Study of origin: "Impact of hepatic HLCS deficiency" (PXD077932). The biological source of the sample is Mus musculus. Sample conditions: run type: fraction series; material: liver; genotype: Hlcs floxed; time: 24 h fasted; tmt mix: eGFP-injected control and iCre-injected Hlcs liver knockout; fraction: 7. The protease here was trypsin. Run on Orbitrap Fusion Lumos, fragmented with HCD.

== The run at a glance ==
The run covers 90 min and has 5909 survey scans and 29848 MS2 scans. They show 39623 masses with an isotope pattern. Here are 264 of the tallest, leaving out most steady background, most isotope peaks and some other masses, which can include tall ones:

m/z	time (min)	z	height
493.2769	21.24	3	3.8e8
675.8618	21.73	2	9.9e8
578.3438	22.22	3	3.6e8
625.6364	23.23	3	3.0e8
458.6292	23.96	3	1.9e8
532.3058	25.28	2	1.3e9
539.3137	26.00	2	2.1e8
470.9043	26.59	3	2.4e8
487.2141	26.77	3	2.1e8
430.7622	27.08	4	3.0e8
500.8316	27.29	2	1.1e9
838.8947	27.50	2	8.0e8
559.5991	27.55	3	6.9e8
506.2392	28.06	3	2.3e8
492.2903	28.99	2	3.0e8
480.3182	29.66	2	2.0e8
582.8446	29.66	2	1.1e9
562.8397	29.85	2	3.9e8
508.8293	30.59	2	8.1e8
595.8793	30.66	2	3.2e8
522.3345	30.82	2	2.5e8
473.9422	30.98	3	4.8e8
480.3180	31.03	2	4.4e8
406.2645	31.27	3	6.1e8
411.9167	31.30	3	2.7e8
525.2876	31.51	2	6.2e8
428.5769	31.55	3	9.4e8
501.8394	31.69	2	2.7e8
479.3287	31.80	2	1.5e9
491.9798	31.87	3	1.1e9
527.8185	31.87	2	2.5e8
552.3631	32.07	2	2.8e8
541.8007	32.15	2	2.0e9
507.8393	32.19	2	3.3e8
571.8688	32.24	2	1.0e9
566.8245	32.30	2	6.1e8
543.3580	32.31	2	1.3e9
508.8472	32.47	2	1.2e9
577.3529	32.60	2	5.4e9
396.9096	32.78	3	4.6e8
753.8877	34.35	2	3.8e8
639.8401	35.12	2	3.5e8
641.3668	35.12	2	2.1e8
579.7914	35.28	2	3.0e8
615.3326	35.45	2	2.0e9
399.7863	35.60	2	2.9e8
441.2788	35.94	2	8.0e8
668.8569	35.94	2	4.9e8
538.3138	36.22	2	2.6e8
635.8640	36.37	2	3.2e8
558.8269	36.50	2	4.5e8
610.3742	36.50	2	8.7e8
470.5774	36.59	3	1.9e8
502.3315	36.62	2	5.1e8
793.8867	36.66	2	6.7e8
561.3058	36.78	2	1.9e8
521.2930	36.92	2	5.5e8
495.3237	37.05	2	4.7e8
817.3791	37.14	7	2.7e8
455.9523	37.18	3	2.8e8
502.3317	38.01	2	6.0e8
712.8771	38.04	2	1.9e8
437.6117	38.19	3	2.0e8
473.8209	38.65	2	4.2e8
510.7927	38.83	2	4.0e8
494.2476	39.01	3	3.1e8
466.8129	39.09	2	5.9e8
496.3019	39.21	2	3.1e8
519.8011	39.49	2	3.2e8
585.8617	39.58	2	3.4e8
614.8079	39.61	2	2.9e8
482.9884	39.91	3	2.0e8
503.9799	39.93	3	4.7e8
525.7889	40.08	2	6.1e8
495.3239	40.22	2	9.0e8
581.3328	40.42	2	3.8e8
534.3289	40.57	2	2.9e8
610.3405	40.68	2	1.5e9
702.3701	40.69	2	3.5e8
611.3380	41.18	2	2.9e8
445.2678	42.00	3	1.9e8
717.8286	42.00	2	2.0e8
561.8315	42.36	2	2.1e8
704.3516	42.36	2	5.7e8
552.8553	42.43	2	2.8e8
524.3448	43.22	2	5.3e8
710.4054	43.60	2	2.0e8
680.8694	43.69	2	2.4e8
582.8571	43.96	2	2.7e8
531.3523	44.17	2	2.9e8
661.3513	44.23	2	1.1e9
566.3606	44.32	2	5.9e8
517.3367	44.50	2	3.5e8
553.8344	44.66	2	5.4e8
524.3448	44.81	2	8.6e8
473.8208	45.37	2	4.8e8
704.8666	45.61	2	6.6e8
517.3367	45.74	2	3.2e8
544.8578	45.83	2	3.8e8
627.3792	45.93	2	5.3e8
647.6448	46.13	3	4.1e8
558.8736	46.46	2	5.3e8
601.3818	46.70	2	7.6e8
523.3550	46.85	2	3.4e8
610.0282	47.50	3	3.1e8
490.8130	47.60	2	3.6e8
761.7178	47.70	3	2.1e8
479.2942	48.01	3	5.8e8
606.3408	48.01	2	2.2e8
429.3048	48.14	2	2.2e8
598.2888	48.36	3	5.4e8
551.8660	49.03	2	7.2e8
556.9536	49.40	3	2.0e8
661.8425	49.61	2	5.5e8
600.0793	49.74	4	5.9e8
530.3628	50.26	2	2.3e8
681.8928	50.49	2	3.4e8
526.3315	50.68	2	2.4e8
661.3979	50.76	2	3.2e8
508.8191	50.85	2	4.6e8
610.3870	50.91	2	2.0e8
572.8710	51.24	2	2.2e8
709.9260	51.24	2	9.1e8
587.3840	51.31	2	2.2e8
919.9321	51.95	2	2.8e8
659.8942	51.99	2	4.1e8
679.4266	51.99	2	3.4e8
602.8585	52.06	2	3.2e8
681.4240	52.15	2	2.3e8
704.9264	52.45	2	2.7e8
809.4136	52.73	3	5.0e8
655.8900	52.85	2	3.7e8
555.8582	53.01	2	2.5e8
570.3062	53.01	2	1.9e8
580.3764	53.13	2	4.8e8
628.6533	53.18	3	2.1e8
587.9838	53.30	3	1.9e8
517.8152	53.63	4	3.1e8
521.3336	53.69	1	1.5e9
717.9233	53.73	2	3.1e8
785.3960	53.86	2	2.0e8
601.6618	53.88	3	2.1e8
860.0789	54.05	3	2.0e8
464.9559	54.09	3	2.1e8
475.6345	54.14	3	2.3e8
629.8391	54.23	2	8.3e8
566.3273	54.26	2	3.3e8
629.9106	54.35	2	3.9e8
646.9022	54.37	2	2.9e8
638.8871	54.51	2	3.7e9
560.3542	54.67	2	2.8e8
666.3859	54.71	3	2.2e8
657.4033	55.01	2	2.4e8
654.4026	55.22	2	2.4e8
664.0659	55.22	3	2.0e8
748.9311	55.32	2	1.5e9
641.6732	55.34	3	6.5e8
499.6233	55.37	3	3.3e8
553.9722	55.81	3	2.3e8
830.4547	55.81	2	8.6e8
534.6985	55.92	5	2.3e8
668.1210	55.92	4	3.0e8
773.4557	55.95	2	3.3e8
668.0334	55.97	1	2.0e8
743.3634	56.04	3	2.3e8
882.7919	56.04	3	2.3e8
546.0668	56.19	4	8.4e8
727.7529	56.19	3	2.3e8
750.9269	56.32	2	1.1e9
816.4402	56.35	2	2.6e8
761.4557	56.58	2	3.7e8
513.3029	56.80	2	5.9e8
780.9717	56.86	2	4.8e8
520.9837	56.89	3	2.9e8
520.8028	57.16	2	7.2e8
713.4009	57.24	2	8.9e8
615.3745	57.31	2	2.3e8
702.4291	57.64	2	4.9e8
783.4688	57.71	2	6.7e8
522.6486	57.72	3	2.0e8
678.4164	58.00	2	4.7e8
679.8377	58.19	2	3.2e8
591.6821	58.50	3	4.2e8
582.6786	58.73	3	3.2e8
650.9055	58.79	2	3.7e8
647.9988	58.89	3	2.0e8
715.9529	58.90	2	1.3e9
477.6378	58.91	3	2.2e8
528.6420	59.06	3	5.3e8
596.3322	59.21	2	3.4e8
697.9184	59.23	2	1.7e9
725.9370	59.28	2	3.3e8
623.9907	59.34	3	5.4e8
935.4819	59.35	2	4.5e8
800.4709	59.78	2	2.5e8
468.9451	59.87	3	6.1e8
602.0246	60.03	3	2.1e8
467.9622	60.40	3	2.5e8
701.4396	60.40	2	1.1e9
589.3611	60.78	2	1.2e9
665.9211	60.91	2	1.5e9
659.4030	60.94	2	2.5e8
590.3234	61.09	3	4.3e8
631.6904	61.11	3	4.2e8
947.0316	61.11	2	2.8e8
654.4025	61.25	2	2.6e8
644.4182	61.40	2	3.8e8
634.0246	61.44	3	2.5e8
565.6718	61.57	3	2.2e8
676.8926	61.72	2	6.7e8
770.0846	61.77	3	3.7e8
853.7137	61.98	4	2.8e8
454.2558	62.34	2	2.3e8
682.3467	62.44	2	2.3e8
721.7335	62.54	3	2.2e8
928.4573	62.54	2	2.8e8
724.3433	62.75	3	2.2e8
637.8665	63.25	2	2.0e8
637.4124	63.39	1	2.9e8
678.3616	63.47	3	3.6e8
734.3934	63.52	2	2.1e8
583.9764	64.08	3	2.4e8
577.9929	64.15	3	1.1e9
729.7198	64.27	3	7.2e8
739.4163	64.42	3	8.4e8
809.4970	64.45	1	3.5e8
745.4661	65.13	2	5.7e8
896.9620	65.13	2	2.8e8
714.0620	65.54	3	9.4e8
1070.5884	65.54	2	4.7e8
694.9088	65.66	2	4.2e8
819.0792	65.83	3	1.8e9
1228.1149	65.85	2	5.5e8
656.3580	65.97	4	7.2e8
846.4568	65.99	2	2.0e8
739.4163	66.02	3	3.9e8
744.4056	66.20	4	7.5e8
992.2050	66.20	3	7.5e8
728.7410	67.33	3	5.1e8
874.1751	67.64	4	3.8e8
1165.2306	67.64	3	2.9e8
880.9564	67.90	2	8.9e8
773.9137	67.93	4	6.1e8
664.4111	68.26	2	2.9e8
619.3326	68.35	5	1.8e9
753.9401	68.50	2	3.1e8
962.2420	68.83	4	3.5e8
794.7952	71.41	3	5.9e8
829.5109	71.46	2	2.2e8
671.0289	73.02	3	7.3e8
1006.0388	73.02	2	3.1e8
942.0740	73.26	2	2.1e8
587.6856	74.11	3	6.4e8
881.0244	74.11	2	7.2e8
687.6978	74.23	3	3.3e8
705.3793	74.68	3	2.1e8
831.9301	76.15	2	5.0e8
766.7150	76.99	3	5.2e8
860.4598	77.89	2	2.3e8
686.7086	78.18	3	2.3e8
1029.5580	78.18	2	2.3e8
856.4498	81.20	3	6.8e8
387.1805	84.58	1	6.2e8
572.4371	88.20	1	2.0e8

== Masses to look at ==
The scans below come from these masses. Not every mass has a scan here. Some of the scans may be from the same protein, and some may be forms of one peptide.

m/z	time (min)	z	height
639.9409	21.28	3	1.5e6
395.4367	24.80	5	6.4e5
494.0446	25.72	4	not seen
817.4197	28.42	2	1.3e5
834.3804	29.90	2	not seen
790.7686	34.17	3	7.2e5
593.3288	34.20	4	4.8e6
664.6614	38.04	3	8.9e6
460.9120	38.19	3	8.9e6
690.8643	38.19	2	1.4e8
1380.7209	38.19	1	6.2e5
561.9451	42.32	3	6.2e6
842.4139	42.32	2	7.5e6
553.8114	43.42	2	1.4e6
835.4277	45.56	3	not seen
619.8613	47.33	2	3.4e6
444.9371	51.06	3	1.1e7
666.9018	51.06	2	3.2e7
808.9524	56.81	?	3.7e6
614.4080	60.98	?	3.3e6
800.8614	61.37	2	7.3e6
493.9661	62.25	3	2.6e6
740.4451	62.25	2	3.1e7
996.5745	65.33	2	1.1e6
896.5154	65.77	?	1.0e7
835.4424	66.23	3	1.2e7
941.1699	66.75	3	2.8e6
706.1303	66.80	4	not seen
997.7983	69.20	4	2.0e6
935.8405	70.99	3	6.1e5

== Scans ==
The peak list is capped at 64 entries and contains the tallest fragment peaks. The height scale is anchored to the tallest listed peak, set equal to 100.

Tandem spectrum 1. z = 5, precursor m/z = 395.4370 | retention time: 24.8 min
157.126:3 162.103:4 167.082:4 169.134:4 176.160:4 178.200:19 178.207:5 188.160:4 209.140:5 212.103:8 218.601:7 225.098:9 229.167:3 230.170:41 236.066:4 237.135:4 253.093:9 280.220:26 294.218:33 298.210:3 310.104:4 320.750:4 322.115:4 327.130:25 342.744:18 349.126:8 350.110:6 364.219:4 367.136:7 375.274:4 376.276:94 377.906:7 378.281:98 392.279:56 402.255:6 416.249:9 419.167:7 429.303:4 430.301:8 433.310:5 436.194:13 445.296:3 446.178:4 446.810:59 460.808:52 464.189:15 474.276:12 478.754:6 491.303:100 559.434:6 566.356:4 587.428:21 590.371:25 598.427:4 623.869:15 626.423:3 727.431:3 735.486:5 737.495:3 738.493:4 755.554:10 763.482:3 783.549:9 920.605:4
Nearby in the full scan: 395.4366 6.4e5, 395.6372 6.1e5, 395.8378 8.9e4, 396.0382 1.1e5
Interpretation: [+229.1629]-K[+229.1629]PVHPNDHVN[+0.9840]K[+229.1629] - 99%
From: Fumarate hydratase, mitochondrial (Fh, P97807)
Annotation: 209.140 = internal-VH-28; 212.103 = internal-PN; 225.098 = internal-DH-28; 230.170 = tag ion; 237.135 = internal-VH; 253.093 = internal-DH; 294.218 = b1^2; 327.130 = internal-PND; 342.744 = b2^2; 364.219 = y4^2; 367.136 = internal-NDH; 376.276 = y1; 377.906 = b6^3; 392.279 = b3^2; 416.249 = b7^3; 460.808 = b4^2; 464.189 = internal-HPND; 474.276 = y2-17; 478.754 = y6^2; 491.303 = y2; 559.434 = a1; 566.356 = b6^2; 587.428 = b1; 590.371 = y3; 623.869 = b7^2; 727.431 = y4; 755.554 = a3; 783.549 = b3; 920.605 = b4

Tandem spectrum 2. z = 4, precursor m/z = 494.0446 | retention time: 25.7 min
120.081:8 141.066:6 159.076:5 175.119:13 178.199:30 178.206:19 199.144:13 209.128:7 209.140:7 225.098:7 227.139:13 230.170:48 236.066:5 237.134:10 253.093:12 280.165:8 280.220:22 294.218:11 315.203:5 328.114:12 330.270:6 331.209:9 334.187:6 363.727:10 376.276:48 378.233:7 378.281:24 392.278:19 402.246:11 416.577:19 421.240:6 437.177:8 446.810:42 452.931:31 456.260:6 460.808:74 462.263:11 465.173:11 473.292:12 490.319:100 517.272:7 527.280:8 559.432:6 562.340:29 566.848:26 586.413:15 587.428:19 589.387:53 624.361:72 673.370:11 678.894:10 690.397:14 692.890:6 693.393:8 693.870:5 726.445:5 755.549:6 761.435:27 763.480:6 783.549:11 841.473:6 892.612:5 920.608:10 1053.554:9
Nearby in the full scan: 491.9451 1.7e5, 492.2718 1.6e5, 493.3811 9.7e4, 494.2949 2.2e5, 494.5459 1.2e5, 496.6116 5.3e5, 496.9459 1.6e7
The same neutral mass as scan 1, at another charge. A modification may sit on another residue here, which would move the fragments between the two sites. The peaks in common include scan 1's b1, b1^2, b3, b3^2, b4, b4^2 and y1.
Interpretation: [+229.1629]-K[+229.1629]PVHPN[+0.9840]DHVNK[+229.1629] - 98%
From: Fumarate hydratase, mitochondrial (Fh, P97807)
Annotation: 209.140 = internal-VH-28; 225.098 = internal-DH-28; 230.170 = tag ion; 237.134 = internal-VH; 253.093 = internal-DH; 294.218 = b1^2; 328.114 = internal-PN[+0.9840]D; 334.187 = internal-PVH; 363.727 = y4^2; 376.276 = y1; 378.233 = b6^3; 392.278 = b3^2; 416.577 = b7^3; 421.240 = y5^2; 460.808 = b4^2; 462.263 = b8^3; 465.173 = internal-HPN[+0.9840]D; 473.292 = y2-17; 490.319 = y2; 527.280 = y7^2; 559.432 = a1; 566.848 = b6^2; 587.428 = b1; 589.387 = y3; 624.361 = b7^2; 692.890 = b8^2; 693.393 = b8^2 isotope; 693.870 = y10^2; 726.445 = y4; 755.549 = a3; 783.549 = b3; 841.473 = y5; 892.612 = a4; 920.608 = b4; 1053.554 = y7

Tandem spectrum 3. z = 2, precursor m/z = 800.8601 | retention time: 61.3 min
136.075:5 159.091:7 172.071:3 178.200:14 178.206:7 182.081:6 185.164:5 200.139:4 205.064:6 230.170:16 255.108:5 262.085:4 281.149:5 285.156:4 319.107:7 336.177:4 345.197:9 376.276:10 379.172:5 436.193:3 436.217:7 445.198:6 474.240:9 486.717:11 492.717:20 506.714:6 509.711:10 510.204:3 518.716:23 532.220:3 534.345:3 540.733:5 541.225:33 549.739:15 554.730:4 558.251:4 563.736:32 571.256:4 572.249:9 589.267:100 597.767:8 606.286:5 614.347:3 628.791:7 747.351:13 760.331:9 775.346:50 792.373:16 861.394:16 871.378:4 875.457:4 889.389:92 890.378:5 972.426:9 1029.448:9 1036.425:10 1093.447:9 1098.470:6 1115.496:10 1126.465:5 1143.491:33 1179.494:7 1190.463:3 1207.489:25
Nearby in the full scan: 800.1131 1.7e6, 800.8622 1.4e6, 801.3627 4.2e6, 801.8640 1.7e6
Interpretation: [+229.1629]-DEDWNM[+15.9949]GNIVY - 99%
From: 1,4-alpha-glucan-branching enzyme (Gbe1, Q9D6Y9)
Annotation: 136.075 = Y immonium; 159.091 = W immonium; 172.071 = internal-GN; 182.081 = y1; 205.064 = internal-M[+15.9949]G; 230.170 = tag ion; 262.085 = internal-NM[+15.9949]; 281.149 = y2; 285.156 = internal-GNI; 319.107 = internal-NM[+15.9949]G; 345.197 = b1; 474.240 = b2; 571.256 = b3-18; 589.267 = b3; 747.351 = a4; 775.346 = b4; 861.394 = a5; 871.378 = b5-18; 889.389 = b5; 972.426 = b6-64; 1029.448 = b7-64; 1036.425 = b6; 1093.447 = b7; 1143.491 = b8-64; 1179.494 = a8; 1190.463 = b8-17; 1207.489 = b8

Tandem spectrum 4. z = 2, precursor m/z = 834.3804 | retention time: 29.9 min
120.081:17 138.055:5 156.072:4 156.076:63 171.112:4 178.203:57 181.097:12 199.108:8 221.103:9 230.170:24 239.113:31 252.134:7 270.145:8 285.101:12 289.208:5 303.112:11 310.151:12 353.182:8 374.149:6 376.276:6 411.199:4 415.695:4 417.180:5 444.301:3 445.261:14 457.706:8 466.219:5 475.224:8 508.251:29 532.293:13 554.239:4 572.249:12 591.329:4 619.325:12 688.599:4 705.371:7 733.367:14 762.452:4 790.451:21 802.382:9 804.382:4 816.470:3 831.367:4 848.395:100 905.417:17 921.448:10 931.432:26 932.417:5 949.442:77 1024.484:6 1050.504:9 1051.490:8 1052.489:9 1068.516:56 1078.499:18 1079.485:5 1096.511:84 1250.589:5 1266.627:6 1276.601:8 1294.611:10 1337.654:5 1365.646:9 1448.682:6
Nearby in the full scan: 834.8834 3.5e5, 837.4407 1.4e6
Interpretation: [+229.1629]-SQSSNDTFPTAM[+15.9949]H - 99%
From: Fumarate hydratase, mitochondrial (Fh, P97807)
Annotation: 120.081 = F immonium; 156.076 = y1; 171.112 = internal-PT-28; 181.097 = internal-PT-18; 199.108 = internal-PT; 230.170 = tag ion; 239.113 = y2-64; 252.134 = internal-PTA-18; 270.145 = internal-PTA; 285.101 = y2-18; 289.208 = a1; 303.112 = y2; 310.151 = y3-64; 374.149 = y3; 411.199 = y4-64; 417.180 = internal-PTAM[+15.9949]; 445.261 = b2; 508.251 = y5-64; 532.293 = b3; 554.239 = y5-18; 572.249 = y5; 591.329 = a4; 619.325 = b4; 705.371 = a5; 733.367 = b5; 802.382 = prec-64^2; 831.367 = b6-17; 848.395 = b6; 921.448 = a7; 931.432 = b7-18; 932.417 = b7-17; 949.442 = b7; 1068.516 = a8; 1078.499 = b8-18; 1079.485 = b8-17; 1096.511 = b8; 1276.601 = b10-18; 1294.611 = b10; 1337.654 = a11; 1365.646 = b11; 1448.682 = b12-64

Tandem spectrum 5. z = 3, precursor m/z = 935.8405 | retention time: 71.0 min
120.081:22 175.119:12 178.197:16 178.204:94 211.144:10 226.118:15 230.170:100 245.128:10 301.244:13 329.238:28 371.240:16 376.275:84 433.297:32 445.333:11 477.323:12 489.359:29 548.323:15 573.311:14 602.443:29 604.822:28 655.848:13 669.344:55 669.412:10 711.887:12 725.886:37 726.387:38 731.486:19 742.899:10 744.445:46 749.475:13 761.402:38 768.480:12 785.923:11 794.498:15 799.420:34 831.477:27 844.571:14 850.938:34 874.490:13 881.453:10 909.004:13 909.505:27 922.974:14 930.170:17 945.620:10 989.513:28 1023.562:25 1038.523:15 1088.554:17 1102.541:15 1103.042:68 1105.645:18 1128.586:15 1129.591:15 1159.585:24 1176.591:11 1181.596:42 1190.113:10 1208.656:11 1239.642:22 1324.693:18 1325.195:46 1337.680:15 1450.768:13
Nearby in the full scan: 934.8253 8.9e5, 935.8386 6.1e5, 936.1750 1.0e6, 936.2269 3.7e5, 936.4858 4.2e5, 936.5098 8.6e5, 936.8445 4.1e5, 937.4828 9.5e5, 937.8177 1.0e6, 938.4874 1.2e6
Interpretation: [+229.1629]-DK[+229.1629]PMYDEIFYTLSPVDGK[+229.1629] - 99%
From: EH domain-containing protein 3 (Ehd3, Q9QXY6)
Annotation: 120.081 = F immonium; 230.170 = tag ion; 376.275 = y1; 433.297 = y2; 548.323 = y3; 604.822 = b6^2; 669.344 = b7^2; 725.886 = b8^2; 726.387 = b8^2 isotope; 744.445 = y5; 799.420 = b9^2; 831.477 = y6; 930.170 = prec-17^3; 1129.591 = b15^2; 1337.680 = b7; 1450.768 = b8

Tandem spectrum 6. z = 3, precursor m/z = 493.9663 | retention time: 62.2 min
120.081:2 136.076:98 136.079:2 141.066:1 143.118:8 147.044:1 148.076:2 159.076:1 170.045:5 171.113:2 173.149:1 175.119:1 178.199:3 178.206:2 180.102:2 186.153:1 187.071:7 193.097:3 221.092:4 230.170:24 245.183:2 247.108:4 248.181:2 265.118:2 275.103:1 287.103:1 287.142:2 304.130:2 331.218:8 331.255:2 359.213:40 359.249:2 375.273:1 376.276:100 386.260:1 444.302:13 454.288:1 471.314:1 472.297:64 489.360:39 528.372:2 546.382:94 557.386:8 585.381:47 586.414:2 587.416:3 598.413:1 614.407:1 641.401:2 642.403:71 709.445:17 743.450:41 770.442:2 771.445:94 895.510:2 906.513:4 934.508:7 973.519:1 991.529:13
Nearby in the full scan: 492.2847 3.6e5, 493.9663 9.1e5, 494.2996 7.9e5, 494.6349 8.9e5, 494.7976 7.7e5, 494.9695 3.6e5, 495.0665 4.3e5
Interpretation: [+229.1629]-ELLGEYGLK[+229.1629] - 99%
From: Ubiquitin-like protein ISG15 (Isg15, Q64339)
Annotation: 136.076 = Y immonium; 143.118 = internal-LG-28; 159.076 = internal-GE-28; 171.113 = internal-LG; 187.071 = internal-GE; 193.097 = internal-YG-28; 221.092 = internal-YG; 230.170 = tag ion; 245.183 = y2^2; 331.218 = a1; 359.213 = b1; 359.249 = y1-17; 376.276 = y1; 444.302 = a2; 454.288 = b2-18; 472.297 = b2; 489.360 = y2; 528.372 = y3-18; 546.382 = y3; 557.386 = a3; 585.381 = b3; 614.407 = a4; 642.403 = b4; 709.445 = y4; 743.450 = a5; 771.445 = b5; 895.510 = y6; 906.513 = a6; 934.508 = b6; 973.519 = b7-18; 991.529 = b7

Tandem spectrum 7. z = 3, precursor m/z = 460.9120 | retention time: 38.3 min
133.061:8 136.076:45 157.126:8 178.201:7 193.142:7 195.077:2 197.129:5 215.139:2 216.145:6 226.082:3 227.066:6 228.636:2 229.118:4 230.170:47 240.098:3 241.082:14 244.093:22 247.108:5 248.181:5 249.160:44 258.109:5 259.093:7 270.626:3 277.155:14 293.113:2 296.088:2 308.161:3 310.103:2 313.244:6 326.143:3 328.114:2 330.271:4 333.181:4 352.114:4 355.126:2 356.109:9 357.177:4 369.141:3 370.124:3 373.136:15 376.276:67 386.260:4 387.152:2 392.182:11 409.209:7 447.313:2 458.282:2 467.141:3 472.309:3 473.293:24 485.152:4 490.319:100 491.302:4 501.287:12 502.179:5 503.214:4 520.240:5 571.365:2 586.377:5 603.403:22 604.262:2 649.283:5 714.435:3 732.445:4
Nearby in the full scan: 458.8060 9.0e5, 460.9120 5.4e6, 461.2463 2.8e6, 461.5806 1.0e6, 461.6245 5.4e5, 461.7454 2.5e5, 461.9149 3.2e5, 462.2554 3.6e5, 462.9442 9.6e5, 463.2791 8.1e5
Interpretation: YIDQEELNK[+229.1629] - 99%
From: Heat shock protein HSP 90-alpha (Hsp90aa1, P07901) (or a close relative)
Annotation: 136.076 = Y immonium; 229.118 = internal-ID; 230.170 = tag ion; 240.098 = internal-QE-18; 241.082 = internal-EE-18; 244.093 = internal-DQ; 249.160 = a2; 258.109 = internal-QE; 259.093 = internal-EE; 277.155 = b2; 355.126 = internal-DQE-18; 357.177 = internal-IDQ; 369.141 = internal-QEE-18; 373.136 = internal-DQE; 376.276 = y1; 387.152 = internal-QEE; 392.182 = b3; 472.309 = y2-18; 473.293 = y2-17; 490.319 = y2; 502.179 = internal-DQEE; 503.214 = b4-17; 520.240 = b4; 586.377 = y3-17; 603.403 = y3; 649.283 = b5; 714.435 = y4-18; 732.445 = y4

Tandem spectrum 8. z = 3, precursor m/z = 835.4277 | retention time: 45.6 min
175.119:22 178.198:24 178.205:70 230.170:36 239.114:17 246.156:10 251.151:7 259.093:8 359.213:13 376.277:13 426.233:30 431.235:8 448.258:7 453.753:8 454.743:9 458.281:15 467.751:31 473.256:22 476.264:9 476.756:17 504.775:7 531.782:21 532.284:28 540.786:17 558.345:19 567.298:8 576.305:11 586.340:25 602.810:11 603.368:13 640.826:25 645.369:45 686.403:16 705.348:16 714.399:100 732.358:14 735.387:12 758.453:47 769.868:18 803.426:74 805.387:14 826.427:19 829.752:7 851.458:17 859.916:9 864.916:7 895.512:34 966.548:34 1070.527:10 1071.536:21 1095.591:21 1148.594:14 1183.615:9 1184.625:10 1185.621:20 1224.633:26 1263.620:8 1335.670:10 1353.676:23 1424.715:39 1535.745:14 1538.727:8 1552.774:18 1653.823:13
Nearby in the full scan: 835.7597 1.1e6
Interpretation: [+229.1629]-ENLQHTQAEEEAHLLTQQR - 99%
From: Serine/threonine-protein kinase TAO3 (Taok3, Q8BYC6)
Annotation: 175.119 = y1; 230.170 = tag ion; 239.114 = internal-HT; 251.151 = internal-HL; 259.093 = internal-EE; 359.213 = b1; 426.233 = b5^2; 431.235 = y3; 448.258 = y7^2; 467.751 = b6-18^2; 473.256 = b2; 476.756 = b6^2; 531.782 = b7-18^2; 532.284 = y4; 540.786 = b7^2; 558.345 = a3; 567.298 = b8-18^2; 576.305 = b8^2; 586.340 = b3; 640.826 = b9^2; 645.369 = y5; 686.403 = a4; 705.348 = b10^2; 714.399 = b4; 758.453 = y6; 769.868 = b11^2; 805.387 = b12^2; 829.752 = prec-17^3; 851.458 = b5; 864.916 = b13-18^2; 895.512 = y7; 966.548 = y8; 1095.591 = y9; 1224.633 = y10; 1263.620 = b9-17; 1335.670 = y11-18; 1353.676 = y11; 1424.715 = y12; 1535.745 = y13-17; 1538.727 = b11; 1552.774 = y13; 1653.823 = y14

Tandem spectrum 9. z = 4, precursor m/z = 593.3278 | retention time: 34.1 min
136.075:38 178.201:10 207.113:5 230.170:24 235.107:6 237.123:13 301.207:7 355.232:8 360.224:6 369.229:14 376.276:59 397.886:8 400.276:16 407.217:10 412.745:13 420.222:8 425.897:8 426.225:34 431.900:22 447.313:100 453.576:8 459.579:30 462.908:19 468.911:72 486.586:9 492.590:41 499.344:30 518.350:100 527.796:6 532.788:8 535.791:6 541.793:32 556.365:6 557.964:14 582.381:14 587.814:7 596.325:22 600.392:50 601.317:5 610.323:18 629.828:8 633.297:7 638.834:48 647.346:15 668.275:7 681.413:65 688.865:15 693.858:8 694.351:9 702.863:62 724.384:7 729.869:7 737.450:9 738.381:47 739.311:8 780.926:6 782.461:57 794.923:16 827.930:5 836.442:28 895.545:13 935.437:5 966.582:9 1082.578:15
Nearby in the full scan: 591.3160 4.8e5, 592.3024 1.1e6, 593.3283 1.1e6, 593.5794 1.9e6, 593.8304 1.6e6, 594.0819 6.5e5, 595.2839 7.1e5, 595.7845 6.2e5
Interpretation: [+229.1629]-AVVTHSSGNHGQALTYAAK[+229.1629] - 99%
From: Serine racemase (Srr, Q9QZX7)
Annotation: 136.075 = Y immonium; 207.113 = internal-YA-28; 230.170 = tag ion; 235.107 = internal-YA; 301.207 = b1; 360.224 = b5-18^2; 369.229 = b5^2; 376.276 = y1; 400.276 = b2; 407.217 = b10^3; 412.745 = b6^2; 426.225 = b11^3; 447.313 = y2; 468.911 = b12^3; 492.590 = b13^3; 499.344 = b3; 518.350 = y3; 532.788 = b9-18^2; 541.793 = b9^2; 582.381 = b4-18; 600.392 = b4; 601.317 = b10-18^2; 610.323 = b10^2; 629.828 = b11-18^2; 638.834 = b11^2; 681.413 = y4; 693.858 = b12-18^2; 694.351 = b12-17^2; 702.863 = b12^2; 729.869 = b13-17^2; 737.450 = b5; 738.381 = b13^2; 782.461 = y5; 794.923 = b14^2; 836.442 = b15-18^2; 895.545 = y6; 966.582 = y7; 1082.578 = b9

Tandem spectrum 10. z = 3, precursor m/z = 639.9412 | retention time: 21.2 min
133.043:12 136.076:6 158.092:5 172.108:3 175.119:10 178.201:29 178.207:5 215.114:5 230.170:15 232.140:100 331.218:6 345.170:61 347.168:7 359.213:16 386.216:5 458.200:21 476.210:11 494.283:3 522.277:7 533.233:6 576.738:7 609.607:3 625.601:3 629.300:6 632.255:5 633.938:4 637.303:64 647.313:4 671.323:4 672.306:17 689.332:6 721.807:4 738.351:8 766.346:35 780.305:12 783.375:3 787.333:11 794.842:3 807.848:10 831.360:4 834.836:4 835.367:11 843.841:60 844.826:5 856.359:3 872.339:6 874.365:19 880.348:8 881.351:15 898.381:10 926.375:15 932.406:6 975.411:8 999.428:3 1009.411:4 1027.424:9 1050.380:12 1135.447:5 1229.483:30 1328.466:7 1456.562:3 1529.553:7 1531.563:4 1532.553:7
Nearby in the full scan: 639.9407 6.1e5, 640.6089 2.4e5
Interpretation: [+229.1629]-EYDEC[+57.0215]TSDGREDGR - 99%
From: Protein sel-1 homolog 1 (Sel1l, Q9Z2G6)
Annotation: 133.043 = C(cam) immonium; 136.076 = Y immonium; 158.092 = y1-17; 175.119 = y1; 215.114 = y2-17; 230.170 = tag ion; 232.140 = y2; 331.218 = a1; 345.170 = y6^2; 347.168 = y3; 359.213 = b1; 458.200 = y4-18; 476.210 = y4; 494.283 = a2; 522.277 = b2; 576.738 = y10^2; 632.255 = y11-18^2; 633.938 = prec-18^3; 637.303 = b3; 671.323 = y6-18; 672.306 = y6-17; 689.332 = y6; 721.807 = b10^2; 738.351 = a4; 766.346 = b4; 780.305 = y13^2; 787.333 = y7-17; 834.836 = b12-18^2; 843.841 = b12^2; 874.365 = y8-17; 898.381 = a5; 926.375 = b5; 975.411 = y9-17; 999.428 = a6; 1009.411 = b6-18; 1027.424 = b6; 1135.447 = y10-17; 1229.483 = b8

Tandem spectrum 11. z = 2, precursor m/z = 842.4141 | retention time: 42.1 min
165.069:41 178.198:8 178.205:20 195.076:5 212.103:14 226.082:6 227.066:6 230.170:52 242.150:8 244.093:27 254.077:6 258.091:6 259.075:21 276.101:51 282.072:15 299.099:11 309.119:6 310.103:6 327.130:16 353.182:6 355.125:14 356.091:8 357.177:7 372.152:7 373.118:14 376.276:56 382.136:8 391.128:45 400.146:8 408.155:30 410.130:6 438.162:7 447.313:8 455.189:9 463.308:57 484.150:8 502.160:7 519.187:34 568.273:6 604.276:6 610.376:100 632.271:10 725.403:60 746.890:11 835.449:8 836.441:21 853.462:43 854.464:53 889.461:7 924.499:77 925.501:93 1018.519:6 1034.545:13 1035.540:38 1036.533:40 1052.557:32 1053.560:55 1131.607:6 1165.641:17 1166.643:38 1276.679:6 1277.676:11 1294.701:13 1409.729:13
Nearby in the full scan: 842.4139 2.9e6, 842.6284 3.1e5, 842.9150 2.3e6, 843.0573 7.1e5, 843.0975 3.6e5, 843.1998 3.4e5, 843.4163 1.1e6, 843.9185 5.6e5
Interpretation: M[+15.9949]QDQLQAQDFSK[+229.1629] - 99%
From: EH domain-containing protein 3 (Ehd3, Q9QXY6)
Annotation: 212.103 = b2-64; 230.170 = tag ion; 242.150 = internal-QL; 244.093 = internal-QD; 258.091 = b2-18; 259.075 = b2-17; 276.101 = b2; 327.130 = b3-64; 357.177 = internal-DQL; 372.152 = internal-QDQ; 373.118 = b3-18; 376.276 = y1; 391.128 = b3; 455.189 = b4-64; 463.308 = y2; 502.160 = b4-17; 519.187 = b4; 568.273 = b5-64; 604.276 = a5; 610.376 = y3; 632.271 = b5; 725.403 = y4; 835.449 = y5-18; 836.441 = y5-17; 853.462 = y5; 924.499 = y6; 1034.545 = y7-18; 1035.540 = y7-17; 1052.557 = y7; 1165.641 = y8; 1276.679 = y9-17

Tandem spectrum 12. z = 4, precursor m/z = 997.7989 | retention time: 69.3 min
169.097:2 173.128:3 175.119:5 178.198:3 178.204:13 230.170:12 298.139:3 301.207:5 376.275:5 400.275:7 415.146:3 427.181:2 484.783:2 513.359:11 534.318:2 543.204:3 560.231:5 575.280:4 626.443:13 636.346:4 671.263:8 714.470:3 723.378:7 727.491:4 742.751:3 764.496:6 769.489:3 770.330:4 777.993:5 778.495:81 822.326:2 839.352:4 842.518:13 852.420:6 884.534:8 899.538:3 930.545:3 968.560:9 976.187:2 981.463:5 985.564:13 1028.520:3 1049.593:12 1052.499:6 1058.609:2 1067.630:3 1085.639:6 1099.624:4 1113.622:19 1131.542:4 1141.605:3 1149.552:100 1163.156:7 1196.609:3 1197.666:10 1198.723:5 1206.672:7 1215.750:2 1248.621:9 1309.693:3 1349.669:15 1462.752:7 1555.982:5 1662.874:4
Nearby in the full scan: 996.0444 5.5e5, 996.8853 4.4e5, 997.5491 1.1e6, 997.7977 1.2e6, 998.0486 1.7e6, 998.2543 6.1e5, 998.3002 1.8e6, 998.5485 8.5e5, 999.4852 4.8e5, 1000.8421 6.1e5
Interpretation: [+229.1629]-AVLITDGSVLK[+229.1629]PDSDQQVSILTVPAEESGSFAVR isolated at M+1 - 99%
From: Rab proteins geranylgeranyltransferase component A 1 (Chm, Q9QXG2)
Annotation: 169.097 = internal-PA; 175.119 = y1; 230.170 = tag ion; 298.139 = internal-PAE; 301.207 = b1; 400.275 = b2; 415.146 = internal-PDSD; 427.181 = internal-PAEE; 513.359 = b3; 543.204 = internal-PDSDQ; 575.280 = y11^2; 626.443 = b4; 636.346 = y6; 671.263 = internal-PDSDQQ; 723.378 = y7; 727.491 = b5; 769.489 = b11-18^2; 778.495 = b11^2; 842.518 = b6; 852.420 = y8; 884.534 = b13^2; 899.538 = b7; 968.560 = b8-18; 981.463 = y9; 985.564 = b15^2; 1049.593 = b16^2; 1052.499 = y10; 1067.630 = b9-18; 1085.639 = b9; 1113.622 = b17^2; 1131.542 = y11-18; 1149.552 = y11; 1163.156 = b18^2; 1197.666 = b19-18^2; 1198.723 = b10; 1206.672 = b19^2; 1248.621 = y12; 1349.669 = y13; 1462.752 = y14; 1555.982 = b11; 1662.874 = y16

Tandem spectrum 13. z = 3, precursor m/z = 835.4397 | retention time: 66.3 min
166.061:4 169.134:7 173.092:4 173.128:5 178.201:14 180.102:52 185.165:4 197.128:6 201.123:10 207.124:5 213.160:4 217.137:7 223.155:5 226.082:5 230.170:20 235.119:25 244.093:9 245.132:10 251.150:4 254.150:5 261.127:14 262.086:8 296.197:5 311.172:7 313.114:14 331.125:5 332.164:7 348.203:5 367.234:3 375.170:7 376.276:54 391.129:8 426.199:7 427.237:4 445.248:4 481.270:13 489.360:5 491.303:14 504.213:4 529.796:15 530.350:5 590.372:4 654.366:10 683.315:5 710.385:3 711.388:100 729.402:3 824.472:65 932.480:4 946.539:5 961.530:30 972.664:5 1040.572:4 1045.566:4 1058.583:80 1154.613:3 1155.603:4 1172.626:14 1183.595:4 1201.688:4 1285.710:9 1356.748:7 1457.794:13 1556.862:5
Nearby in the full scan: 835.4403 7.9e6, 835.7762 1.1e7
Interpretation: LM[+15.9949]NESLMLVTALNPHIGYDK[+229.1629] - 99%
From: Fumarate hydratase, mitochondrial (Fh, P97807)
Annotation: 173.092 = internal-TA; 173.128 = internal-SL-28; 185.165 = internal-LV-28; 197.128 = b2-64; 201.123 = internal-SL; 207.124 = internal-PH-28; 213.160 = internal-LV; 217.137 = internal-LM-28; 223.155 = internal-HI-28; 226.082 = internal-NE-18; 230.170 = tag ion; 235.119 = internal-PH; 244.093 = internal-NE; 245.132 = internal-LM; 251.150 = internal-HI; 261.127 = b2; 262.086 = internal-M[+15.9949]N; 311.172 = b3-64; 313.114 = internal-NES-18; 331.125 = internal-NES; 332.164 = internal-SLM; 348.203 = internal-PHI; 375.170 = b3; 376.276 = y1; 391.129 = internal-M[+15.9949]NE; 445.248 = internal-SLML; 481.270 = y6^2; 491.303 = y2; 504.213 = b4; 529.796 = y7^2; 654.366 = y3; 683.315 = internal-PHIGYD; 711.388 = y4; 729.402 = y11^2; 824.472 = y5; 961.530 = y6; 1040.572 = y7-18; 1058.583 = y7; 1154.613 = y8-18; 1155.603 = y8-17; 1172.626 = y8; 1285.710 = y9; 1356.748 = y10; 1457.794 = y11; 1556.862 = y12

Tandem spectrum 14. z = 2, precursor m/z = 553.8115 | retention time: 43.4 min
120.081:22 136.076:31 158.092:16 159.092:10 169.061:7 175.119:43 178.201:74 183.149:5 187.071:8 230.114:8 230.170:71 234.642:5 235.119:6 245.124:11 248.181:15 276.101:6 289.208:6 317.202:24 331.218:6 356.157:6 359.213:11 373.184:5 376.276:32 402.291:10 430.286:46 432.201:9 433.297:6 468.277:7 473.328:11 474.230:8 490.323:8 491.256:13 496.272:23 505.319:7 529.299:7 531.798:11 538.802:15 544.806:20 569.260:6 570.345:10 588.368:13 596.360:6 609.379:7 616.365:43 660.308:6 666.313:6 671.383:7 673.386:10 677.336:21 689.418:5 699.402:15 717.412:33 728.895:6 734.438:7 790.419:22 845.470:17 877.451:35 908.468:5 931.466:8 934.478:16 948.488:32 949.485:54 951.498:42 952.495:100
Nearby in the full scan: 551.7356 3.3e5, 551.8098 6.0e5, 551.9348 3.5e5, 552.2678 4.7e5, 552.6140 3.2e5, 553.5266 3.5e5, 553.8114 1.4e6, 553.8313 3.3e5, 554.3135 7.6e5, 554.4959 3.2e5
Interpretation: [+229.1629]-SLWTQSR - 99%
From: LIM domain and actin-binding protein 1 (Lima1, Q9ERG0)
Annotation: 158.092 = y1-17; 159.092 = W immonium; 175.119 = y1; 230.170 = tag ion; 245.124 = y2-17; 289.208 = a1; 317.202 = b1; 373.184 = y3-17; 402.291 = a2; 430.286 = b2; 474.230 = y4-17; 491.256 = y4; 544.806 = prec-18^2; 588.368 = a3; 616.365 = b3; 660.308 = y5-17; 677.336 = y5; 689.418 = a4; 699.402 = b4-18; 717.412 = b4; 790.419 = y6; 845.470 = b5

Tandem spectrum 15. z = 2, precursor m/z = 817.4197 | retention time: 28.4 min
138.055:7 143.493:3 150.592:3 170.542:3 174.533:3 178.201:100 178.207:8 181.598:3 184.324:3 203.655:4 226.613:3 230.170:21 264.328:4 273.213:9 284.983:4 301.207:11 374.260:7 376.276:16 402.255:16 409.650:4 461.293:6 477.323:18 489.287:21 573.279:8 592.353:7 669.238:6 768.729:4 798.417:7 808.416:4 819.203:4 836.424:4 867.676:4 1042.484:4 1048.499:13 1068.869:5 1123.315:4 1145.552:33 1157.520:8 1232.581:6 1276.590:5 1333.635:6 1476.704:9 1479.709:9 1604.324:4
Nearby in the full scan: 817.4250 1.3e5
Interpretation: [+229.1629]-ATSPPDEDDTK[+229.1629] - 99%
From: Mitochondrial dynamics protein MID49 (Mief2, Q5NCS9)
Annotation: 230.170 = tag ion; 273.213 = a1; 301.207 = b1; 374.260 = a2; 376.276 = y1; 402.255 = b2; 461.293 = a3; 477.323 = y2; 489.287 = b3; 573.279 = y8^2; 592.353 = y3; 669.238 = internal-PPDEDD; 798.417 = b6; 808.416 = prec-18^2; 836.424 = y5; 1042.484 = b8; 1048.499 = y7; 1145.552 = y8; 1157.520 = b9; 1232.581 = y9; 1333.635 = y10

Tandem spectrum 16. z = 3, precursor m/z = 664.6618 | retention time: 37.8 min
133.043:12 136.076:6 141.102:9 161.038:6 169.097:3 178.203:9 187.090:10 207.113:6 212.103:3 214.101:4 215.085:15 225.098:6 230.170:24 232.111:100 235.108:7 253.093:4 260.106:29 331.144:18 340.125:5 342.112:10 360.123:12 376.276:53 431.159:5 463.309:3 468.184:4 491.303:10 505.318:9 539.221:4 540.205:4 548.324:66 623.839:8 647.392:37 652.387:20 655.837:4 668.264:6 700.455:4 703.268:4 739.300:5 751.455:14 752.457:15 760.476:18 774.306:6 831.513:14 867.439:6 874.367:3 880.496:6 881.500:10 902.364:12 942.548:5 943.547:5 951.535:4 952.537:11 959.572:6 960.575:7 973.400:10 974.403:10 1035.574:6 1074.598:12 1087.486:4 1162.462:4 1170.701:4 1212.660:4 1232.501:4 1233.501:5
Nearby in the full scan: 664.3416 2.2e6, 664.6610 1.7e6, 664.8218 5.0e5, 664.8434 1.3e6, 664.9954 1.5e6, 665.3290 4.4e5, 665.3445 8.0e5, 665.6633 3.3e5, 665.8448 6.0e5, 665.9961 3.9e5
Interpretation: C[+57.0215]VAYAESHDQALVGDK[+229.1629] - 99%
From: 1,4-alpha-glucan-branching enzyme (Gbe1, Q9D6Y9)
Annotation: 133.043 = a1; 136.076 = Y immonium; 207.113 = internal-AY-28; 225.098 = internal-SH; 230.170 = tag ion; 232.111 = a2; 235.108 = internal-AY; 253.093 = internal-HD; 260.106 = b2; 331.144 = b3; 340.125 = internal-SHD; 376.276 = y1; 468.184 = internal-SHDQ; 491.303 = y2; 548.324 = y3; 647.392 = y4; 760.476 = y5; 831.513 = y6; 942.548 = y7-17; 943.547 = y7-17 isotope; 959.572 = y7; 960.575 = y7 isotope; 1074.598 = y8; 1232.501 = b11; 1233.501 = b11 isotope

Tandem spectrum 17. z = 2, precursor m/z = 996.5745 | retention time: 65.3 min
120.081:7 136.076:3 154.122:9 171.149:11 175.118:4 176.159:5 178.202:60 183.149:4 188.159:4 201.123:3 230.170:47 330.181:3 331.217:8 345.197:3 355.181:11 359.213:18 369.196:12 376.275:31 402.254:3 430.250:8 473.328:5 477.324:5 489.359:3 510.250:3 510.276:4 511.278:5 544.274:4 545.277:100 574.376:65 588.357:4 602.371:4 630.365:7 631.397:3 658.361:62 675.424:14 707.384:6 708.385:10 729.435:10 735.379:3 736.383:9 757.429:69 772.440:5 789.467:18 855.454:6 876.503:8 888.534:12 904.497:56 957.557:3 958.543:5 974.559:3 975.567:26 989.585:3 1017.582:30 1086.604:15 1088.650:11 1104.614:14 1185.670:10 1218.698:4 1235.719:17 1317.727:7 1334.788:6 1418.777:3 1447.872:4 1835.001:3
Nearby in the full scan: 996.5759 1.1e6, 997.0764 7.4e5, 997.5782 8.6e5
Interpretation: [+229.1629]-EADLVFISVNTPTK[+229.1629] - 99%
From: UDP-glucose 6-dehydrogenase (Ugdh, O70475)
Annotation: 120.081 = F immonium; 201.123 = internal-IS; 230.170 = tag ion; 331.217 = a1; 359.213 = b1; 376.275 = y1; 402.254 = a2; 430.250 = b2; 477.324 = y2; 545.277 = b3; 574.376 = y3; 630.365 = a4; 658.361 = b4; 675.424 = y4; 729.435 = a5; 757.429 = b5; 772.440 = y5-17; 789.467 = y5; 876.503 = a6; 888.534 = y6; 904.497 = b6; 957.557 = y7-18; 958.543 = y7-17; 975.567 = y7; 989.585 = a7; 1017.582 = b7; 1086.604 = b8-18; 1088.650 = y8; 1104.614 = b8; 1185.670 = b9-18; 1218.698 = y9-17; 1235.719 = y9; 1317.727 = b10; 1334.788 = y10; 1418.777 = b11; 1447.872 = y11

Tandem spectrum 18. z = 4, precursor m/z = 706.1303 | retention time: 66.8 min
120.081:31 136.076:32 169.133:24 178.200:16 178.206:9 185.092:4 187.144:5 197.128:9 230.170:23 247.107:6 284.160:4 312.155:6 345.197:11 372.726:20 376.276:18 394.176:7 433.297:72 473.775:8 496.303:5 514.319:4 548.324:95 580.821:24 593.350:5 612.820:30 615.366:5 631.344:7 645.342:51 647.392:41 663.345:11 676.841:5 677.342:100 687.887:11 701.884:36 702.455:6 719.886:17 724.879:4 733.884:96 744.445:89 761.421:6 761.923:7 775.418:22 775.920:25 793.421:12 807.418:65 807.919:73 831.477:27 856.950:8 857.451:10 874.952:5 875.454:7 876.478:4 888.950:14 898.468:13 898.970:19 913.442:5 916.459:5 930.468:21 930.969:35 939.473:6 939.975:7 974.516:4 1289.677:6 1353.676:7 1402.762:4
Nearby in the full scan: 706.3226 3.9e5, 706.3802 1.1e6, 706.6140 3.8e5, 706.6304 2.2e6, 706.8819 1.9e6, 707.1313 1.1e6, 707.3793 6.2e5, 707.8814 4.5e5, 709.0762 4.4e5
Against scan 5, this peptide measures about 15.99 Da heavier. Shared peaks include scan 5's y1, y2, y3, y5 and y6. Shifted by that mass, divided by the ion's charge: that scan's b6^2 to 612.820, b7 to 1353.676, b7^2 to 677.342, b8^2 to 733.884, b9^2 to 807.418.
Interpretation: [+229.1629]-DK[+229.1629]PM[+15.9949]YDEIFYTLSPVDGK[+229.1629] - 99%
From: EH domain-containing protein 3 (Ehd3, Q9QXY6)
Annotation: 120.081 = F immonium; 136.076 = Y immonium; 169.133 = internal-PV-28; 185.092 = internal-SP; 197.128 = internal-PV; 230.170 = tag ion; 284.160 = internal-SPV; 312.155 = internal-PVD; 345.197 = b1; 372.726 = y5^2; 376.276 = y1; 433.297 = y2; 473.775 = b4^2; 548.324 = y3; 612.820 = b6^2; 647.392 = y4; 677.342 = b7^2; 702.455 = b2; 724.879 = b8-18^2; 733.884 = b8^2; 744.445 = y5; 807.418 = b9^2; 807.919 = b9^2 isotope; 831.477 = y6; 856.950 = y13^2; 857.451 = y13^2 isotope; 888.950 = b10^2; 930.468 = b11-18^2; 930.969 = b11-18^2 isotope; 939.473 = b11^2; 939.975 = b11^2 isotope; 1289.677 = b7-64; 1353.676 = b7; 1402.762 = b8-64

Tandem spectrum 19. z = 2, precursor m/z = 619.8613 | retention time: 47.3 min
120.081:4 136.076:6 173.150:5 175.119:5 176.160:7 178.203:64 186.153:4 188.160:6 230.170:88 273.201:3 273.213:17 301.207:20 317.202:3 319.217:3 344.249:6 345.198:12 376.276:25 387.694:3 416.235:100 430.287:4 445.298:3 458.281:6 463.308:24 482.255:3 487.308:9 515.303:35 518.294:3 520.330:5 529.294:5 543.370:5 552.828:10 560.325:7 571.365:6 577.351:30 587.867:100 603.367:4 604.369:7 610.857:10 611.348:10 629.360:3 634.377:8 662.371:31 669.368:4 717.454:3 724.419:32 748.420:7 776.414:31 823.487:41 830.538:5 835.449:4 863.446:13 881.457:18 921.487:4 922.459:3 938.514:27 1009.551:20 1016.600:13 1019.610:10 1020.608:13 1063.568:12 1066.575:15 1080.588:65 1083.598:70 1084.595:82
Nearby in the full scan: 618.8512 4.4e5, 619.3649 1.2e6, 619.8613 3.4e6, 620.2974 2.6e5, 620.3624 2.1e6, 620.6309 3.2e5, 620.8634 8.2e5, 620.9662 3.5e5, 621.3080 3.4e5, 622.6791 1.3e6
Interpretation: [+229.1629]-ADVFNSK[+229.1629] - 99%
From: Rab proteins geranylgeranyltransferase component A 1 (Chm, Q9QXG2) (or a close relative)
Annotation: 120.081 = F immonium; 230.170 = tag ion; 273.213 = a1; 301.207 = b1; 376.276 = y1; 416.235 = b2; 445.298 = y2-18; 463.308 = y2; 487.308 = a3; 515.303 = b3; 560.325 = y3-17; 577.351 = y3; 610.857 = prec-18^2; 611.348 = prec-17^2; 634.377 = a4; 662.371 = b4; 724.419 = y4; 748.420 = a5; 776.414 = b5; 823.487 = y5; 835.449 = a6; 863.446 = b6; 921.487 = y6-17; 938.514 = y6

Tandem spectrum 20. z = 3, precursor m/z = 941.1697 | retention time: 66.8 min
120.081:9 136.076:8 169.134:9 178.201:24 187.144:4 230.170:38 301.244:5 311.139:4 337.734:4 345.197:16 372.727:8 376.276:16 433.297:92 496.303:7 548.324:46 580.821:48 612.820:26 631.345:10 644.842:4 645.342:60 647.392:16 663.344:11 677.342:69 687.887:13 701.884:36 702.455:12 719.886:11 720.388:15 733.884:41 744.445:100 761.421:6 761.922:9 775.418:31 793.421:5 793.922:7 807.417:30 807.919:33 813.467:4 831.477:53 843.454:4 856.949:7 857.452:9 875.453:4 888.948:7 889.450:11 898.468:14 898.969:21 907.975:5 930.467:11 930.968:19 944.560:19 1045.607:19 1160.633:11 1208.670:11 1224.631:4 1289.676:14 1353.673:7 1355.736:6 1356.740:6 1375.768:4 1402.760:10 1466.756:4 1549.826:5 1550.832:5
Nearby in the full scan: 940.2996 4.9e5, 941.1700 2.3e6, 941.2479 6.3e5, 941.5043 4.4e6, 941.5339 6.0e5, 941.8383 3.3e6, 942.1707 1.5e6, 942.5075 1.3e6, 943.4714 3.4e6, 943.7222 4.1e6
Same neutral mass as scan 18, in a different charge state and at about the same time. Shared peaks include that scan's y1, y2, y3, y4, y5, y5^2, y6 and y13^2.
Interpretation: [+229.1629]-DK[+229.1629]PM[+15.9949]YDEIFYTLSPVDGK[+229.1629] - 99%
From: EH domain-containing protein 3 (Ehd3, Q9QXY6)
Annotation: 120.081 = F immonium; 136.076 = Y immonium; 230.170 = tag ion; 311.139 = internal-FY; 345.197 = b1; 372.727 = y5^2; 376.276 = y1; 433.297 = y2; 548.324 = y3; 612.820 = b6^2; 647.392 = y4; 677.342 = b7^2; 702.455 = b2; 733.884 = b8^2; 744.445 = y5; 807.417 = b9^2; 807.919 = b9^2 isotope; 813.467 = y6-18; 831.477 = y6; 856.949 = y13^2; 857.452 = y13^2 isotope; 888.948 = b10^2; 889.450 = b10^2 isotope; 930.467 = b11-18^2; 930.968 = b11-17^2; 944.560 = y7; 1045.607 = y8; 1160.633 = b6-64; 1208.670 = y9; 1224.631 = b6; 1289.676 = b7-64; 1353.673 = b7; 1355.736 = y10; 1356.740 = y10 isotope; 1402.760 = b8-64; 1466.756 = b8; 1549.826 = b9-64; 1550.832 = b9-64 isotope

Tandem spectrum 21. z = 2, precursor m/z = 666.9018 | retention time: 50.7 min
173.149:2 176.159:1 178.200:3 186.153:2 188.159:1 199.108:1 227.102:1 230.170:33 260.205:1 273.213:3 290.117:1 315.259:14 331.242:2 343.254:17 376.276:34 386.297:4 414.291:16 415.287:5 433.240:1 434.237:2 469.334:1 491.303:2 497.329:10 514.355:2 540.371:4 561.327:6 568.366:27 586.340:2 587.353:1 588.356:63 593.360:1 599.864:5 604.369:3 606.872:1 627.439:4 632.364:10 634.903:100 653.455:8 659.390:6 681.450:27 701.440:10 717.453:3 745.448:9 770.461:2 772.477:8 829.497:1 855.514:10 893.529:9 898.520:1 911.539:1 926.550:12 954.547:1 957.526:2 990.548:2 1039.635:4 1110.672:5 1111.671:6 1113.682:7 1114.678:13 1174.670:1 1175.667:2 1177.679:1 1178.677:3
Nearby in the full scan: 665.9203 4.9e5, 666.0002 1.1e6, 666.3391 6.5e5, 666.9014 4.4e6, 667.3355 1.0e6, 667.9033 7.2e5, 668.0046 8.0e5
Interpretation: [+229.1629]-LAM[+15.9949]AIPDK[+229.1629] - 99%
From: 1,4-alpha-glucan-branching enzyme (Gbe1, Q9D6Y9)
Annotation: 230.170 = tag ion; 290.117 = internal-AM[+15.9949]A; 315.259 = a1; 343.254 = b1; 376.276 = y1; 386.297 = a2; 414.291 = b2; 491.303 = y2; 497.329 = b3-64; 561.327 = b3; 568.366 = b4-64; 588.356 = y3; 604.369 = a4; 632.364 = b4; 634.903 = prec-64^2; 681.450 = b5-64; 701.440 = y4; 717.453 = a5; 745.448 = b5; 772.477 = y5; 855.514 = y6-64; 893.529 = b7-64; 926.550 = y7-64; 957.526 = b7; 990.548 = y7

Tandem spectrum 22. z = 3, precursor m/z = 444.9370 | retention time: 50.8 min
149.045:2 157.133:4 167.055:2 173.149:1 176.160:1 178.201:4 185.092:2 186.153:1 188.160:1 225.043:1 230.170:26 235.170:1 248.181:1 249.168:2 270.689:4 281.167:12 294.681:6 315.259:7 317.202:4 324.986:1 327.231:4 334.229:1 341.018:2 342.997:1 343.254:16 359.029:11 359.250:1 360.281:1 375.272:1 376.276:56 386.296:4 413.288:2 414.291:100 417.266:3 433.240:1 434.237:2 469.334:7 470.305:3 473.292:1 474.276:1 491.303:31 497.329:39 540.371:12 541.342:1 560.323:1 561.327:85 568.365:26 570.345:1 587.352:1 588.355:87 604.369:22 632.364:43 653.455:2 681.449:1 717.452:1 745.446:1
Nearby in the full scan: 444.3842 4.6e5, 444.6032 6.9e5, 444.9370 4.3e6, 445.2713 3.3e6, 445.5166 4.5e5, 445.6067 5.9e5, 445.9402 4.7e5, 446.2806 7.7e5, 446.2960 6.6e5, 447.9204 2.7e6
Same neutral mass as scan 21, at another charge and at about the same time. Shared peaks include scan 21's b1, b2, b3, b4, b5, y1, y2 and y3.
Interpretation: [+229.1629]-LAM[+15.9949]AIPDK[+229.1629] - 99%
From: 1,4-alpha-glucan-branching enzyme (Gbe1, Q9D6Y9)
Annotation: 230.170 = tag ion; 294.681 = y3^2; 315.259 = a1; 343.254 = b1; 359.250 = y1-17; 376.276 = y1; 386.296 = a2; 414.291 = b2; 473.292 = y2-18; 474.276 = y2-17; 491.303 = y2; 497.329 = b3-64; 561.327 = b3; 568.365 = b4-64; 570.345 = y3-18; 588.355 = y3; 604.369 = a4; 632.364 = b4; 681.449 = b5-64; 717.452 = a5; 745.446 = b5

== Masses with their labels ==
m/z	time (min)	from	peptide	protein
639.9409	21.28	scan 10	[+229.1629]-EYDEC[+57.0215]TSDGREDGR	Sel1l
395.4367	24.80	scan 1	[+229.1629]-K[+229.1629]PVHPNDHVN[+0.9840]K[+229.1629]	Fh
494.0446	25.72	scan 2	[+229.1629]-K[+229.1629]PVHPN[+0.9840]DHVNK[+229.1629]	Fh
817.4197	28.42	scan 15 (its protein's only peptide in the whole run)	[+229.1629]-ATSPPDEDDTK[+229.1629]	Mief2 (rests on one peptide)
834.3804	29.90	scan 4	[+229.1629]-SQSSNDTFPTAM[+15.9949]H	Fh
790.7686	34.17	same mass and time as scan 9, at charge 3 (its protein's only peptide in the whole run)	[+229.1629]-AVVTHSSGNHGQALTYAAK[+229.1629]	Srr (rests on one peptide)
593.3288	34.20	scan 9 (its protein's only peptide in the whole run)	[+229.1629]-AVVTHSSGNHGQALTYAAK[+229.1629]	Srr (rests on one peptide)
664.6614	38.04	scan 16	C[+57.0215]VAYAESHDQALVGDK[+229.1629]	Gbe1
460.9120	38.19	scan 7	YIDQEELNK[+229.1629]	Hsp90aa1 (or a close relative)
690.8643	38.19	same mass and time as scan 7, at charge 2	YIDQEELNK[+229.1629]	Hsp90aa1 (or a close relative)
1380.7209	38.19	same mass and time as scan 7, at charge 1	YIDQEELNK[+229.1629]	Hsp90aa1 (or a close relative)
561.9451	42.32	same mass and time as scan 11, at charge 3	M[+15.9949]QDQLQAQDFSK[+229.1629]	Ehd3
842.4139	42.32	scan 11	M[+15.9949]QDQLQAQDFSK[+229.1629]	Ehd3
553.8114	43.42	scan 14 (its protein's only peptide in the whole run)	[+229.1629]-SLWTQSR	Lima1 (rests on one peptide)
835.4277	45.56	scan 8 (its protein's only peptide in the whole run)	[+229.1629]-ENLQHTQAEEEAHLLTQQR	Taok3 (rests on one peptide)
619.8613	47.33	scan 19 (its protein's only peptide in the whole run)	[+229.1629]-ADVFNSK[+229.1629]	Chm (or a close relative) (rests on one peptide)
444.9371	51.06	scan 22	[+229.1629]-LAM[+15.9949]AIPDK[+229.1629]	Gbe1
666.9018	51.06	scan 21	[+229.1629]-LAM[+15.9949]AIPDK[+229.1629]	Gbe1
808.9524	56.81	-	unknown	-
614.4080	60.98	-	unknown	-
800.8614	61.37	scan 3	[+229.1629]-DEDWNM[+15.9949]GNIVY	Gbe1
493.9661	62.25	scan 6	[+229.1629]-ELLGEYGLK[+229.1629]	Isg15
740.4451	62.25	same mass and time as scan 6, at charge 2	[+229.1629]-ELLGEYGLK[+229.1629]	Isg15
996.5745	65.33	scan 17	[+229.1629]-EADLVFISVNTPTK[+229.1629]	Ugdh
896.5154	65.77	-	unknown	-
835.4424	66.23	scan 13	LM[+15.9949]NESLMLVTALNPHIGYDK[+229.1629]	Fh
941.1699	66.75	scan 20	[+229.1629]-DK[+229.1629]PM[+15.9949]YDEIFYTLSPVDGK[+229.1629]	Ehd3
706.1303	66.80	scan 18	[+229.1629]-DK[+229.1629]PM[+15.9949]YDEIFYTLSPVDGK[+229.1629]	Ehd3
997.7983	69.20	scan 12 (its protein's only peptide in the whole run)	[+229.1629]-AVLITDGSVLK[+229.1629]PDSDQQVSILTVPAEESGSFAVR isolated at M+1	Chm (rests on one peptide)
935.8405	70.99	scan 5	[+229.1629]-DK[+229.1629]PMYDEIFYTLSPVDGK[+229.1629]	Ehd3

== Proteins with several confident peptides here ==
- Scans 1, 2, 4 and 13: 3 peptides of Fumarate hydratase, mitochondrial (Fh, P97807). These scans cover residues 170-193 and 445-464 of its 507 residues.
- Scans 3, 16, 21 and 22: 3 peptides of 1,4-alpha-glucan-branching enzyme (Gbe1, Q9D6Y9). These scans cover residues 435-442, 452-462 and 473-488 of its 702 residues.
- Scans 5, 11, 18 and 20: 2 peptides of EH domain-containing protein 3 (Ehd3, Q9QXY6). These scans cover residues 359-370 and 444-461 of its 535 residues.
- Scans 12 and 19: 2 peptides of Rab proteins geranylgeranyltransferase component A 1 (Chm, Q9QXG2). These scans cover residues 291-297 and 467-500 of its 665 residues. 1 of the peptides could also come from a close relative.